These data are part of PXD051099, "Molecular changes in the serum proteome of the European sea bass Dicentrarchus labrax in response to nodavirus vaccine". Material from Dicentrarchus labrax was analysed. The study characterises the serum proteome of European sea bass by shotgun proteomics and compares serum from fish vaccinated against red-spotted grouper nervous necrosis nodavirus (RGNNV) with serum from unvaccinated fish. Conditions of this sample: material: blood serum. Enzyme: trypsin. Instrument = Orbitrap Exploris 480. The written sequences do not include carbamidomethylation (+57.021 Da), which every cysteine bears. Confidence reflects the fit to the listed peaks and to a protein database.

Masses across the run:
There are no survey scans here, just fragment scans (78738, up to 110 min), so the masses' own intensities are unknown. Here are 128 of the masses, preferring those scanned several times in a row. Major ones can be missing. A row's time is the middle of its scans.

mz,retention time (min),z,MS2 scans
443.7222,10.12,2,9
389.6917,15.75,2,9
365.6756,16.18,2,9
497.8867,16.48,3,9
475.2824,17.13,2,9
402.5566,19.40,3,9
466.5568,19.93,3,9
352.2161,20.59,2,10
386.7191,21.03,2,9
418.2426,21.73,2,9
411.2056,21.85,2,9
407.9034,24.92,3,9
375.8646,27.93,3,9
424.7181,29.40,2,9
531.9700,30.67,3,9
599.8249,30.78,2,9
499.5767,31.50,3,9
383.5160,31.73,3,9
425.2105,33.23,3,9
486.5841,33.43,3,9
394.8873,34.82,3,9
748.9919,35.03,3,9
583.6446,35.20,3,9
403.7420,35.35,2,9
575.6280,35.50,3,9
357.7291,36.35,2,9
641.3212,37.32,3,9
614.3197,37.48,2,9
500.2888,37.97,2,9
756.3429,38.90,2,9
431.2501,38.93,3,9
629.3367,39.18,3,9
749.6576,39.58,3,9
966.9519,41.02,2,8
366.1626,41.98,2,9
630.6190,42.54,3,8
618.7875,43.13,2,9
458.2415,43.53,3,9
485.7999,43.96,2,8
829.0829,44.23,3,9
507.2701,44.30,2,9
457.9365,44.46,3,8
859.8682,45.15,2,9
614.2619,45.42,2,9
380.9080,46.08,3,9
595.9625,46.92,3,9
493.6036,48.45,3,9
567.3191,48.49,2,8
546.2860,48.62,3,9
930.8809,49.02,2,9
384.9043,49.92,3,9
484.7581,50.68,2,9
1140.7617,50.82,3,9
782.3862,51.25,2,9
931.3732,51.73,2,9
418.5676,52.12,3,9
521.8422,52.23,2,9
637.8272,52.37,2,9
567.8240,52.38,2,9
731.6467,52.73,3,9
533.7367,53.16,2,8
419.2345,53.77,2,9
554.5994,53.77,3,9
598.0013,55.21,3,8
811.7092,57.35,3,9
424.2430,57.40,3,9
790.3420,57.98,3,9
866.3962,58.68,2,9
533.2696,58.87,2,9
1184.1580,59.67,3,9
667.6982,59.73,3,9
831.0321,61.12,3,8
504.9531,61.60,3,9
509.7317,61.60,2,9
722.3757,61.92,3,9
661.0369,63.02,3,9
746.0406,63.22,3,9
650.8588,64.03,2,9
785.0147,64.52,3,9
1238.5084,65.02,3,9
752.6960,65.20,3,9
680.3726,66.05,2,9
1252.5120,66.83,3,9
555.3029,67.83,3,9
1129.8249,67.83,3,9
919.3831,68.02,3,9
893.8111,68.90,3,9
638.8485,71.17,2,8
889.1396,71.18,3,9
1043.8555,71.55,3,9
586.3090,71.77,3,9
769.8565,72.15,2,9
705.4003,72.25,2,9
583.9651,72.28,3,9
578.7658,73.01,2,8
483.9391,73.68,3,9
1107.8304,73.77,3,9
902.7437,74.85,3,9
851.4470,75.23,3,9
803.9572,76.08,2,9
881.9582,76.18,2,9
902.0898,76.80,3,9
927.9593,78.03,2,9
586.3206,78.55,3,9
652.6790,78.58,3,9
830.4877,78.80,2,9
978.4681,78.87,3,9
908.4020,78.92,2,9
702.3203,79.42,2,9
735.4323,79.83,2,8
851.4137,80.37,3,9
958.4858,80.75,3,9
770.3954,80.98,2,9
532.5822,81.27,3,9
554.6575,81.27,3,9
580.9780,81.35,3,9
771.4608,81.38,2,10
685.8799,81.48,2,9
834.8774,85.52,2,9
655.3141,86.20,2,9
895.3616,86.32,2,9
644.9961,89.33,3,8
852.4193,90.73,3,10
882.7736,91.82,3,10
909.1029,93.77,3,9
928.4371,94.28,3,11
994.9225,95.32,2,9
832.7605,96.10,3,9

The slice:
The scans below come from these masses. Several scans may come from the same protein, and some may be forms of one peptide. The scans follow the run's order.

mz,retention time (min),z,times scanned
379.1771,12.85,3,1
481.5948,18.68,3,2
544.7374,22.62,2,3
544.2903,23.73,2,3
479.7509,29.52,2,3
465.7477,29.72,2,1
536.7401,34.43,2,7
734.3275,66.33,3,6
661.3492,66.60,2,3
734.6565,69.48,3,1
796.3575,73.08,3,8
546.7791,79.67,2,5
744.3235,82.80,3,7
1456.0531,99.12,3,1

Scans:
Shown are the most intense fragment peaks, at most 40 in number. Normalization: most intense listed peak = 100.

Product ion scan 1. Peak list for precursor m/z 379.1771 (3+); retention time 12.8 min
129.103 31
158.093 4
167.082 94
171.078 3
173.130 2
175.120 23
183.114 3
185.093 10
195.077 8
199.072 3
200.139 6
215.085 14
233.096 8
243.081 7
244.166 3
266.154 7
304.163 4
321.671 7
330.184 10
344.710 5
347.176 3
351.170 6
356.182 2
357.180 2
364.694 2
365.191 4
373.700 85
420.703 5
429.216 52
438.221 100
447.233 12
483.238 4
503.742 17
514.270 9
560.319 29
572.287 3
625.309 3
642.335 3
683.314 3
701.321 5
Peptide candidates: {"EMESQRAER": 0.99}
From: Complement C3 (LOC127354389, A0A8C4HN87)
Fragment ions:
129.103 31 ?
158.093 4 y1-NH3
167.082 94 ?
171.078 3 ?
173.130 2 ?
175.120 23 y1
183.114 3 ?
185.093 10 ?
195.077 8 ?
199.072 3 ?
200.139 6 ?
215.085 14 ?
233.096 8 a2
243.081 7 b2-H2O
244.166 3 ?
266.154 7 y4²⁺
304.163 4 y2
321.671 7 y5-NH3²⁺
330.184 10 y5²⁺
344.710 5 ?
347.176 3 ?
351.170 6 ?
356.182 2 ?
357.180 2 ?
364.694 2 y6-H2O²⁺
365.191 4 y6-NH3²⁺
373.700 85 y6²⁺
420.703 5 ?
429.216 52 y7-H2O²⁺
438.221 100 y7²⁺
447.233 12 ?
483.238 4 ?
503.742 17 y8²⁺
514.270 9 y4-NH3
560.319 29 ?
572.287 3 ?
625.309 3 ?
642.335 3 y5-NH3
683.314 3 ?
701.321 5 ?

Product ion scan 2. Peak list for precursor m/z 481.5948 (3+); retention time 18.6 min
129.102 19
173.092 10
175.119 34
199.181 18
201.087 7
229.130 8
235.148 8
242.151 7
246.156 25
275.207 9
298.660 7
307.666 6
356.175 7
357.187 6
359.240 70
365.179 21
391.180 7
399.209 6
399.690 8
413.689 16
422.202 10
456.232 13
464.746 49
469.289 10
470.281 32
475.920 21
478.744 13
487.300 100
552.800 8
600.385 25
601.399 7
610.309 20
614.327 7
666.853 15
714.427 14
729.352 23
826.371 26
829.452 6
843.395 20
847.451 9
Peptide candidates: {"AERKEDNLQLAR": 0.99}
From: Complement C3 (LOC127354389, A0A8C4HN87)
Fragment ions:
129.102 19 ?
173.092 10 a2
175.119 34 y1
199.181 18 ?
201.087 7 b2
229.130 8 y2-NH3
235.148 8 ?
242.151 7 int(LQ)
246.156 25 y2
275.207 9 ?
298.660 7 b5-H2O²⁺
307.666 6 b5²⁺
356.175 7 b6-H2O²⁺
357.187 6 b3
359.240 70 y3
365.179 21 b6²⁺
391.180 7 ?
399.209 6 ?
399.690 8 ?
413.689 16 b7-NH3²⁺
422.202 10 b7²⁺
456.232 13 ?
464.746 49 ?
469.289 10 y4-H2O
470.281 32 ?
475.920 21 parent-NH3³⁺
478.744 13 b8²⁺
487.300 100 y4
552.800 8 ?
600.385 25 y5
601.399 7 ?
610.309 20 ?
614.327 7 b5
666.853 15 ?
714.427 14 y6
729.352 23 b6
826.371 26 b7-NH3
829.452 6 y7
843.395 20 b7
847.451 9 ?

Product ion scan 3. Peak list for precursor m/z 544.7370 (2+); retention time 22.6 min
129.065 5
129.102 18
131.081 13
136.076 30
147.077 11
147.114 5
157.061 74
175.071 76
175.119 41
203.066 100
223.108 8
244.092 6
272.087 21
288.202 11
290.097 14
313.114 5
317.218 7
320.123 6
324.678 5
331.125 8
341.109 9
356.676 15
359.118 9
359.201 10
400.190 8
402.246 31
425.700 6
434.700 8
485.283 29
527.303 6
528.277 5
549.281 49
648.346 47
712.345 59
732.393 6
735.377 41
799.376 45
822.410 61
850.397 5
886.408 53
Peptide candidates: {"SDSSYM(ox)NIR": 0.99}
From: Complement C3 (LOC127354389, A0A8C4HN87)
Fragment ions:
129.065 5 ?
129.102 18 ?
131.081 13 ?
136.076 30 Imm-Y
147.077 11 ?
147.114 5 ?
157.061 74 ?
175.071 76 a2
175.119 41 y1
203.066 100 b2
223.108 8 ?
244.092 6 ?
272.087 21 b3-H2O
288.202 11 y2
290.097 14 b3
313.114 5 ?
317.218 7 ?
320.123 6 ?
324.678 5 y5-CH4SO²⁺
331.125 8 ?
341.109 9 ?
356.676 15 y5²⁺
359.118 9 b4-H2O
359.201 10 ?
400.190 8 y6²⁺
402.246 31 y3
425.700 6 ?
434.700 8 y7-H2O²⁺
485.283 29 y4-CH4SO
527.303 6 ?
528.277 5 ?
549.281 49 y4
648.346 47 y5-CH4SO
712.345 59 y5
732.393 6 ?
735.377 41 y6-CH4SO
799.376 45 y6
822.410 61 y7-CH4SO
850.397 5 ?
886.408 53 y7

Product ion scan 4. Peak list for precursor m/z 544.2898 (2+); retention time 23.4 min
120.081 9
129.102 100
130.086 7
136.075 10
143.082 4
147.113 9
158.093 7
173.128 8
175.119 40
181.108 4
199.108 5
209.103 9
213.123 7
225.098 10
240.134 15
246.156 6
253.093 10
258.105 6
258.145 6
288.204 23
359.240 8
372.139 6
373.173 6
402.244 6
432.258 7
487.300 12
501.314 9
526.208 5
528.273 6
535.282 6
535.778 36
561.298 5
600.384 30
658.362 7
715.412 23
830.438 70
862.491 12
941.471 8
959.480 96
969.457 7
Compared with scan 2, this peptide measures about 355.20 Da lighter. The peaks in common include that scan's y1, y2, y3, y4 and y5.
Peptide candidates: {"KEDN(deam)LQLAR": 0.99}
From: Complement C3 (LOC127354389, A0A8C4HN87)
Fragment ions:
120.081 9 ?
129.102 100 ?
130.086 7 ?
136.075 10 ?
143.082 4 ?
147.113 9 ?
158.093 7 y1-NH3
173.128 8 ?
175.119 40 y1
181.108 4 ?
199.108 5 ?
209.103 9 ?
213.123 7 ?
225.098 10 ?
240.134 15 b2-H2O
246.156 6 y2
253.093 10 ?
258.105 6 ?
258.145 6 b2
288.204 23 ?
359.240 8 y3
372.139 6 ?
373.173 6 b3
402.244 6 ?
432.258 7 ?
487.300 12 y4
501.314 9 ?
526.208 5 ?
528.273 6 ?
535.282 6 parent-H2O²⁺
535.778 36 parent-NH3²⁺
561.298 5 ?
600.384 30 y5
658.362 7 ?
715.412 23 y6
830.438 70 y7
862.491 12 ?
941.471 8 y8-H2O
959.480 96 y8
969.457 7 ?

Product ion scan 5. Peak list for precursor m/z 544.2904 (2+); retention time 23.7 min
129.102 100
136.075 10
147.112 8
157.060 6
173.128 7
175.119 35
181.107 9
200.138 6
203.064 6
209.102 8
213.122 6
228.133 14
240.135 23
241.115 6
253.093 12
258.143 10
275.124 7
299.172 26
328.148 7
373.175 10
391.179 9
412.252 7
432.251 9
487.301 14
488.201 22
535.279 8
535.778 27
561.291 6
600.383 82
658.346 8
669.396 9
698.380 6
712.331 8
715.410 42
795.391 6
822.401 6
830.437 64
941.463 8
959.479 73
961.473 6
The same precursor as scan 4 and at about the same time. Recurring here: that scan's b2, b3, y1, y4, y5, y6, y7 and y8.
Peptide candidates: {"KEDN(deam)LQLAR": 0.99}
From: Complement C3 (LOC127354389, A0A8C4HN87)
Fragment ions:
129.102 100 ?
136.075 10 ?
147.112 8 ?
157.060 6 ?
173.128 7 ?
175.119 35 y1
181.107 9 ?
200.138 6 ?
203.064 6 ?
209.102 8 ?
213.122 6 ?
228.133 14 ?
240.135 23 b2-H2O
241.115 6 b2-NH3
253.093 12 ?
258.143 10 b2
275.124 7 ?
299.172 26 ?
328.148 7 ?
373.175 10 b3
391.179 9 ?
412.252 7 ?
432.251 9 ?
487.301 14 y4
488.201 22 b4
535.279 8 ?
535.778 27 parent-NH3²⁺
561.291 6 ?
600.383 82 y5
658.346 8 ?
669.396 9 ?
698.380 6 y6-NH3
712.331 8 ?
715.410 42 y6
795.391 6 ?
822.401 6 ?
830.437 64 y7
941.463 8 y8-H2O
959.479 73 y8
961.473 6 ?

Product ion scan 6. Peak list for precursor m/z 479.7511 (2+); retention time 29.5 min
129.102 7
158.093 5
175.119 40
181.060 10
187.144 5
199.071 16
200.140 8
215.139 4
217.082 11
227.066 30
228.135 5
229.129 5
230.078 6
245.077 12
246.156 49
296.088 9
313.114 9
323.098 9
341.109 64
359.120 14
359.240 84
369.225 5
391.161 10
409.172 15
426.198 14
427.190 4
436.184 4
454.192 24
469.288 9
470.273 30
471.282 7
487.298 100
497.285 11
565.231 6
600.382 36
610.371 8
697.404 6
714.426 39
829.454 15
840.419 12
Compared with scan 2, the neutral mass is about 484.27 Da lighter. The peaks in common include that scan's y1, y2, y3, y4, y5, y6 and y7. Moved by the same mass: that scan's b6 to 245.077 (b2 here), b7 to 359.120 (b3 here).
Peptide candidates: {"EDNLQLAR": 0.99}
From: Complement C3 (LOC127354389, A0A8C4HN87)
Fragment ions:
129.102 7 ?
158.093 5 y1-NH3
175.119 40 y1
181.060 10 ?
187.144 5 ?
199.071 16 ?
200.140 8 int(NL-CO)
215.139 4 ?
217.082 11 a2
227.066 30 b2-H2O
228.135 5 int(NL)
229.129 5 y2-NH3
230.078 6 int(DN)
245.077 12 b2
246.156 49 y2
296.088 9 ?
313.114 9 ?
323.098 9 ?
341.109 64 b3-H2O
359.120 14 b3
359.240 84 y3
369.225 5 ?
391.161 10 ?
409.172 15 ?
426.198 14 ?
427.190 4 ?
436.184 4 ?
454.192 24 b4-H2O
469.288 9 y4-H2O
470.273 30 y4-NH3
471.282 7 ?
487.298 100 y4
497.285 11 ?
565.231 6 ?
600.382 36 y5
610.371 8 ?
697.404 6 y6-NH3
714.426 39 y6
829.454 15 y7
840.419 12 ?

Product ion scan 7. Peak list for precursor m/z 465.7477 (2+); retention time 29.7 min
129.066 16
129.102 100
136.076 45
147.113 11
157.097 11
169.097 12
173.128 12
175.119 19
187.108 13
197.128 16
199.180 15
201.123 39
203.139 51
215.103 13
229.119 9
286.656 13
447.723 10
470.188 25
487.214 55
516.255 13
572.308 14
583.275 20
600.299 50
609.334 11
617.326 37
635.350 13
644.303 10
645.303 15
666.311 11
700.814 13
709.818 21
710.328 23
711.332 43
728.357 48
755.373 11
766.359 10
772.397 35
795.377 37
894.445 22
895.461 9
Peptide candidates: {"KEDNLQLA": 0.65, "anything else": 0.35}
From: Complement C3 (LOC127354389, A0A8C4HN87), if the peptide is right
Fragment ions:
129.066 16 ?
129.102 100 ?
136.076 45 ?
147.113 11 ?
157.097 11 ?
169.097 12 ?
173.128 12 ?
175.119 19 ?
187.108 13 ?
197.128 16 ?
199.180 15 ?
201.123 39 ?
203.139 51 y2
215.103 13 ?
229.119 9 ?
286.656 13 ?
447.723 10 ?
470.188 25 b4-NH3
487.214 55 b4
516.255 13 ?
572.308 14 a5
583.275 20 b5-NH3
600.299 50 b5
609.334 11 ?
617.326 37 ?
635.350 13 ?
644.303 10 ?
645.303 15 ?
666.311 11 ?
700.814 13 ?
709.818 21 ?
710.328 23 ?
711.332 43 b6-NH3
728.357 48 b6
755.373 11 ?
766.359 10 ?
772.397 35 ?
795.377 37 ?
894.445 22 ?
895.461 9 ?

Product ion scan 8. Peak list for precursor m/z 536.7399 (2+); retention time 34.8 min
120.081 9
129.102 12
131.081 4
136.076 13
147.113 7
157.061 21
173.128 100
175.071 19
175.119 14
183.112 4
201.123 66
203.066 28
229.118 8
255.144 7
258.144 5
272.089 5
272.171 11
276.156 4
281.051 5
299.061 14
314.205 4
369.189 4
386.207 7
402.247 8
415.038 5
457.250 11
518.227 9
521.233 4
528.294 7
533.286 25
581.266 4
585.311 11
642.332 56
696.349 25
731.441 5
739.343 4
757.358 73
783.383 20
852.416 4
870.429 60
Compared with scan 3, this peptide measures about 15.99 Da lighter. The peaks in common include that scan's b2, y1 and y3. Shifted by that mass: scan 3's y4 to 533.286, y5 to 696.349, y6 to 783.383.
Peptide candidates: {"SDSSYMNIR": 0.99}
From: Complement C3 (LOC127354389, A0A8C4HN87)
Fragment ions:
120.081 9 ?
129.102 12 ?
131.081 4 ?
136.076 13 Imm-Y
147.113 7 ?
157.061 21 ?
173.128 100 ?
175.071 19 a2
175.119 14 y1
183.112 4 ?
201.123 66 ?
203.066 28 b2
229.118 8 ?
255.144 7 ?
258.144 5 ?
272.089 5 b3-H2O
272.171 11 ?
276.156 4 ?
281.051 5 ?
299.061 14 ?
314.205 4 ?
369.189 4 ?
386.207 7 ?
402.247 8 y3
415.038 5 ?
457.250 11 ?
518.227 9 ?
521.233 4 ?
528.294 7 ?
533.286 25 y4
581.266 4 ?
585.311 11 ?
642.332 56 ?
696.349 25 y5
731.441 5 ?
739.343 4 ?
757.358 73 ?
783.383 20 y6
852.416 4 ?
870.429 60 ?

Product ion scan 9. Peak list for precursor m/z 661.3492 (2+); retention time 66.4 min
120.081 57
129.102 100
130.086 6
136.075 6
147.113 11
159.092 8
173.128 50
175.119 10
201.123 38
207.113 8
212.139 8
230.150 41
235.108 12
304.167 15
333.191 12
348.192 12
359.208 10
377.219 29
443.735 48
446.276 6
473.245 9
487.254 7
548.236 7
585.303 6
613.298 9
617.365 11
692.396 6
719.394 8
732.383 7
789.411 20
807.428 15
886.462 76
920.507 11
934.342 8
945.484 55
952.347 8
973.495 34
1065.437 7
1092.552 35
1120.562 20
Peptide candidates: {"TKFPESWLWK": 0.99}
From: Complement C3 (LOC127354389, A0A8C4HN87)
Fragment ions:
120.081 57 Imm-F
129.102 100 y1-H2O
130.086 6 y1-NH3
136.075 6 ?
147.113 11 y1
159.092 8 Imm-W
173.128 50 ?
175.119 10 ?
201.123 38 ?
207.113 8 ?
212.139 8 b2-H2O
230.150 41 b2
235.108 12 ?
304.167 15 ?
333.191 12 y2
348.192 12 ?
359.208 10 b3-H2O
377.219 29 b3
443.735 48 ?
446.276 6 y3
473.245 9 y7²⁺
487.254 7 ?
548.236 7 ?
585.303 6 b5-H2O
613.298 9 int(PESWL)
617.365 11 ?
692.396 6 ?
719.394 8 y5
732.383 7 ?
789.411 20 ?
807.428 15 ?
886.462 76 ?
920.507 11 ?
934.342 8 ?
945.484 55 y7
952.347 8 ?
973.495 34 ?
1065.437 7 ?
1092.552 35 y8
1120.562 20 ?
Likely interfering peptide: SLFSPGDEITVR, charge 2, m/z 660.84; its peaks: y1 175.119, b2 201.123, b3 348.192, y5 617.365, y7 789.411, y8 886.462, y9 973.495, y10 1120.562

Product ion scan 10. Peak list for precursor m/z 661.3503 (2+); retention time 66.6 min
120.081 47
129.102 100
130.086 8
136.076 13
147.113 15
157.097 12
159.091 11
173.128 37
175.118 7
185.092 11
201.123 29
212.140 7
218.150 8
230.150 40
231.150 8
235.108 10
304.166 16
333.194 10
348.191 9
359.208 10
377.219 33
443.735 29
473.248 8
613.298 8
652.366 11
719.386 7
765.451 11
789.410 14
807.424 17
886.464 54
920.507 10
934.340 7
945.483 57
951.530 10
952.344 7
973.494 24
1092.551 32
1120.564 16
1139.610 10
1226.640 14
The same precursor as scan 9 and at about the same time. The peaks in common include scan 9's b2, b3, y1, y2, y5, y7, y7²⁺ and y8.
Peptide candidates: {"TKFPESWLWK": 0.99}
From: Complement C3 (LOC127354389, A0A8C4HN87)
Fragment ions:
120.081 47 Imm-F
129.102 100 y1-H2O
130.086 8 y1-NH3
136.076 13 ?
147.113 15 y1
157.097 12 ?
159.091 11 Imm-W
173.128 37 ?
175.118 7 ?
185.092 11 ?
201.123 29 ?
212.140 7 b2-H2O
218.150 8 ?
230.150 40 b2
231.150 8 ?
235.108 10 ?
304.166 16 ?
333.194 10 y2
348.191 9 ?
359.208 10 b3-H2O
377.219 33 b3
443.735 29 ?
473.248 8 y7²⁺
613.298 8 int(PESWL)
652.366 11 ?
719.386 7 y5
765.451 11 ?
789.410 14 ?
807.424 17 ?
886.464 54 ?
920.507 10 ?
934.340 7 ?
945.483 57 y7
951.530 10 ?
952.344 7 ?
973.494 24 ?
1092.551 32 y8
1120.564 16 ?
1139.610 10 ?
1226.640 14 ?
Likely interfering peptide: SLFSPGDEITVR, charge 2, m/z 660.84; its peaks: y1 175.118, b2 201.123, b3 348.191, y7 789.410, y8 886.464, y9 973.494, y10 1120.564

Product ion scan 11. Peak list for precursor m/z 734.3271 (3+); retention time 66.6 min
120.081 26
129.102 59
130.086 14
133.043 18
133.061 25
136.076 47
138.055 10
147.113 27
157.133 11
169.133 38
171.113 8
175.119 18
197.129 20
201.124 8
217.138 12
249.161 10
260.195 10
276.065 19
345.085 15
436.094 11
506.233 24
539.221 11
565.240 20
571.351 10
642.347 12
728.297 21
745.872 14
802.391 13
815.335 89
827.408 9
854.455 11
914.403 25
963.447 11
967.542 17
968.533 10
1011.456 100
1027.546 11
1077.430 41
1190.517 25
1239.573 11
Peptide candidates: {"DCCLDGIKDIPVSYTCER": 0.99}
From: Complement C3 (LOC127354389, A0A8C4HN87)
Fragment ions:
120.081 26 ?
129.102 59 ?
130.086 14 ?
133.043 18 Imm-C(cam)
133.061 25 ?
136.076 47 Imm-Y
138.055 10 ?
147.113 27 ?
157.133 11 ?
169.133 38 int(PV-CO)
171.113 8 int(GI)
175.119 18 y1
197.129 20 int(PV)
201.124 8 ?
217.138 12 ?
249.161 10 ?
260.195 10 ?
276.065 19 b2
345.085 15 ?
436.094 11 b3
506.233 24 y8²⁺
539.221 11 b9²⁺
565.240 20 y4
571.351 10 ?
642.347 12 ?
728.297 21 y5
745.872 14 ?
802.391 13 ?
815.335 89 y6
827.408 9 ?
854.455 11 ?
914.403 25 y7
963.447 11 ?
967.542 17 ?
968.533 10 ?
1011.456 100 y8
1027.546 11 ?
1077.430 41 b9
1190.517 25 b10
1239.573 11 y10

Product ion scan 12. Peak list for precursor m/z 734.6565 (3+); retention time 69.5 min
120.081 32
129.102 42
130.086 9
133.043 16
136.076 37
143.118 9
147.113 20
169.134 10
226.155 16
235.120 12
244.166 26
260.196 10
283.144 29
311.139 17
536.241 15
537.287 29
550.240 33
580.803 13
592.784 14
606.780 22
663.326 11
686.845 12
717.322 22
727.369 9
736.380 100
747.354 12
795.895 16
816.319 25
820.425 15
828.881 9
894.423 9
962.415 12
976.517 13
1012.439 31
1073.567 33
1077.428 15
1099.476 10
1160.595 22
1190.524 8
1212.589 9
Peptide candidates: {"DCCLDGIKDIPVSYTCER(cit)": 0.40, "anything else": 0.60}
From: Complement C3 (LOC127354389, A0A8C4HN87), if the peptide is right
Fragment ions:
120.081 32 ?
129.102 42 ?
130.086 9 ?
133.043 16 Imm-C(cam)
136.076 37 Imm-Y
143.118 9 ?
147.113 20 ?
169.134 10 ?
226.155 16 ?
235.120 12 ?
244.166 26 ?
260.196 10 ?
283.144 29 ?
311.139 17 ?
536.241 15 ?
537.287 29 ?
550.240 33 ?
580.803 13 ?
592.784 14 ?
606.780 22 ?
663.326 11 ?
686.845 12 ?
717.322 22 ?
727.369 9 ?
736.380 100 ?
747.354 12 ?
795.895 16 ?
816.319 25 y6
820.425 15 ?
828.881 9 ?
894.423 9 ?
962.415 12 b8
976.517 13 ?
1012.439 31 y8
1073.567 33 ?
1077.428 15 b9
1099.476 10 ?
1160.595 22 ?
1190.524 8 b10
1212.589 9 ?

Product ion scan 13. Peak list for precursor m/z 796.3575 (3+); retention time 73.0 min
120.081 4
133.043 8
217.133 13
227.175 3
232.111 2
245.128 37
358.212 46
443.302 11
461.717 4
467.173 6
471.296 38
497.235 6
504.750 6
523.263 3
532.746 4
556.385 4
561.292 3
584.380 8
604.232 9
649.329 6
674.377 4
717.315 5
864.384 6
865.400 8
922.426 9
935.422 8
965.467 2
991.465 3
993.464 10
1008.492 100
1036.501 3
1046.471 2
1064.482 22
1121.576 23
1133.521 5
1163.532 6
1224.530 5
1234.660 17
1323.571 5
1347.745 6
Peptide candidates: {"RSEYITDGAACVEAFLHCCK": 0.99}
From: Complement C3 (LOC127354389, A0A8C4HN87)
Fragment ions:
120.081 4 Imm-F
133.043 8 Imm-C(cam)
217.133 13 ?
227.175 3 ?
232.111 2 ?
245.128 37 ?
358.212 46 ?
443.302 11 ?
461.717 4 b8²⁺
467.173 6 y3
471.296 38 ?
497.235 6 b9²⁺
504.750 6 ?
523.263 3 ?
532.746 4 ?
556.385 4 ?
561.292 3 ?
584.380 8 ?
604.232 9 y4
649.329 6 b5
674.377 4 ?
717.315 5 y5
864.384 6 y6
865.400 8 b7
922.426 9 b8
935.422 8 y7
965.467 2 a9
991.465 3 ?
993.464 10 b9
1008.492 100 ?
1036.501 3 ?
1046.471 2 ?
1064.482 22 ?
1121.576 23 ?
1133.521 5 ?
1163.532 6 y9
1224.530 5 b11
1234.660 17 ?
1323.571 5 y10
1347.745 6 ?

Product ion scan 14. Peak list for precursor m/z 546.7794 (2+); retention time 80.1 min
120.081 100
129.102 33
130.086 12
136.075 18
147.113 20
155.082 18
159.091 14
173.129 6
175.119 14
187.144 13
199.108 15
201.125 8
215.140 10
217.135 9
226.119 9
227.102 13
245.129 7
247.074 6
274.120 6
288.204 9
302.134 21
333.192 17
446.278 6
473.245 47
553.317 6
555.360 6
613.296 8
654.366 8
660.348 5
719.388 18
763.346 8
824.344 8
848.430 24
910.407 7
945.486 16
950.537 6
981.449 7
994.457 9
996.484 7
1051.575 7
Against scan 9, the neutral mass is about 229.14 Da lighter. Recurring here: that scan's y1, y2, y3, y5, y7 and y7²⁺.
Peptide candidates: {"FPESWLWK": 0.99}
From: Complement C3 (LOC127354389, A0A8C4HN87)
Fragment ions:
120.081 100 Imm-F
129.102 33 y1-H2O
130.086 12 y1-NH3
136.075 18 ?
147.113 20 y1
155.082 18 ?
159.091 14 Imm-W
173.129 6 ?
175.119 14 ?
187.144 13 ?
199.108 15 int(PE-CO)
201.125 8 ?
215.140 10 ?
217.135 9 a2
226.119 9 ?
227.102 13 int(PE)
245.129 7 b2
247.074 6 ?
274.120 6 int(SW)
288.204 9 ?
302.134 21 ?
333.192 17 y2
446.278 6 y3
473.245 47 y7²⁺
553.317 6 ?
555.360 6 ?
613.296 8 int(PESWL)
654.366 8 ?
660.348 5 ?
719.388 18 y5
763.346 8 ?
824.344 8 ?
848.430 24 y6
910.407 7 ?
945.486 16 y7
950.537 6 ?
981.449 7 ?
994.457 9 ?
996.484 7 ?
1051.575 7 ?

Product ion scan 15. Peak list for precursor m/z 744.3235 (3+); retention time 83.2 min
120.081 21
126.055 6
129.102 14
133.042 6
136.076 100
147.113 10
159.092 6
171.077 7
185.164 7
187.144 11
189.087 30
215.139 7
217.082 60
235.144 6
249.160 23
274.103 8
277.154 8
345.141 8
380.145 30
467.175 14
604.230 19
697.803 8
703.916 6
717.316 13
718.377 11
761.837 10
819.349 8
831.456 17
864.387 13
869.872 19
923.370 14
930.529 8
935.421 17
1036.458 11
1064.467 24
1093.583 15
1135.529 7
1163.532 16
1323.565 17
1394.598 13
Against scan 13, this peptide measures about 156.10 Da lighter. The peaks in common include that scan's y3, y4, y5, y6, y7, y9 and y10.
Peptide candidates: {"SEYITDGAACVEAFLHCCK": 0.99}
From: Complement C3 (LOC127354389, A0A8C4HN87)
Fragment ions:
120.081 21 Imm-F
126.055 6 ?
129.102 14 y1-H2O
133.042 6 Imm-C(cam)
136.076 100 Imm-Y
147.113 10 y1
159.092 6 ?
171.077 7 ?
185.164 7 ?
187.144 11 int(IT-CO)
189.087 30 a2
215.139 7 int(IT)
217.082 60 b2
235.144 6 ?
249.160 23 int(YI-CO)
274.103 8 int(TDG)
277.154 8 int(YI)
345.141 8 int(TDGA)
380.145 30 b3
467.175 14 y3
604.230 19 y4
697.803 8 y11²⁺
703.916 6 ?
717.316 13 y5
718.377 11 ?
761.837 10 y13²⁺
819.349 8 y14²⁺
831.456 17 ?
864.387 13 y6
869.872 19 y15²⁺
923.370 14 ?
930.529 8 ?
935.421 17 y7
1036.458 11 ?
1064.467 24 y8
1093.583 15 ?
1135.529 7 ?
1163.532 16 y9
1323.565 17 y10
1394.598 13 y11

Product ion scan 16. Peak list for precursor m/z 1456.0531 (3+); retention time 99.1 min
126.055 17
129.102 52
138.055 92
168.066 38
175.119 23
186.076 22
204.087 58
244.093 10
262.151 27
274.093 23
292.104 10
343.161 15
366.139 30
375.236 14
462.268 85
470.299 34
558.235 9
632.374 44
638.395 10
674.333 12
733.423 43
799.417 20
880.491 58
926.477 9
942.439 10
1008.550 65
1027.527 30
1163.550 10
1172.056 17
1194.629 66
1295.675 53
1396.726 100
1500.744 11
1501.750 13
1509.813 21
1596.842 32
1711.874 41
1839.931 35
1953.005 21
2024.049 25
Peptide candidates: {"DIKLPACQTPNCDTTSVVENVALQDSITTWQFTGISLSR": 0.99}
From: Complement C3 (LOC127354389, A0A8C4HN87)
Fragment ions:
126.055 17 ?
129.102 52 ?
138.055 92 ?
168.066 38 ?
175.119 23 y1
186.076 22 ?
204.087 58 ?
244.093 10 int(EN)
262.151 27 y2
274.093 23 ?
292.104 10 ?
343.161 15 int(VEN)
366.139 30 ?
375.236 14 y3
462.268 85 y4
470.299 34 b4
558.235 9 int(PACQT)
632.374 44 y6
638.395 10 b6
674.333 12 ?
733.423 43 y7
799.417 20 ?
880.491 58 y8
926.477 9 b8
942.439 10 b17-H2O²⁺
1008.550 65 y9
1027.527 30 b9
1163.550 10 b21-NH3²⁺
1172.056 17 b21²⁺
1194.629 66 y10
1295.675 53 y11
1396.726 100 y12
1500.744 11 ?
1501.750 13 ?
1509.813 21 y13
1596.842 32 y14
1711.874 41 y15
1839.931 35 y16
1953.005 21 y17
2024.049 25 y18

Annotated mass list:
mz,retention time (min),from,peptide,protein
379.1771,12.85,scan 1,EMESQRAER,Complement C3 (A0A8C4HN87)
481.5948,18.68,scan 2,AERKEDNLQLAR,Complement C3 (A0A8C4HN87)
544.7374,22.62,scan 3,SDSSYM(ox)NIR,Complement C3 (A0A8C4HN87)
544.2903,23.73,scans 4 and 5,KEDN(deam)LQLAR,Complement C3 (A0A8C4HN87)
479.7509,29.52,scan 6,EDNLQLAR,Complement C3 (A0A8C4HN87)
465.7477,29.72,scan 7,KEDNLQLA (uncertain),"Complement C3 (A0A8C4HN87), if the peptide is right"
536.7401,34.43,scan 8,SDSSYMNIR,Complement C3 (A0A8C4HN87)
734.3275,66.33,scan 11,DCCLDGIKDIPVSYTCER,Complement C3 (A0A8C4HN87)
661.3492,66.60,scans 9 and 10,TKFPESWLWK,Complement C3 (A0A8C4HN87)
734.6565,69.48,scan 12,DCCLDGIKDIPVSYTCER(cit) (only a guess),"Complement C3 (A0A8C4HN87), if the peptide is right"
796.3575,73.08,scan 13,RSEYITDGAACVEAFLHCCK,Complement C3 (A0A8C4HN87)
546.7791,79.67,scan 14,FPESWLWK,Complement C3 (A0A8C4HN87)
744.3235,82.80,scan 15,SEYITDGAACVEAFLHCCK,Complement C3 (A0A8C4HN87)
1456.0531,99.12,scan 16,DIKLPACQTPNCDTTSVVENVALQDSITTWQFTGISLSR,Complement C3 (A0A8C4HN87)

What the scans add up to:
- Scans 1, 2, 3, 4, 5, 6, 8, 9, 10, 11, 13, 14, 15 and 16: 11 peptides of Complement C3 (LOC127354389, A0A8C4HN87). These scans cover residues 678-742 and 748-796 of its 1641 residues. Scans 7 and 12 may belong here too.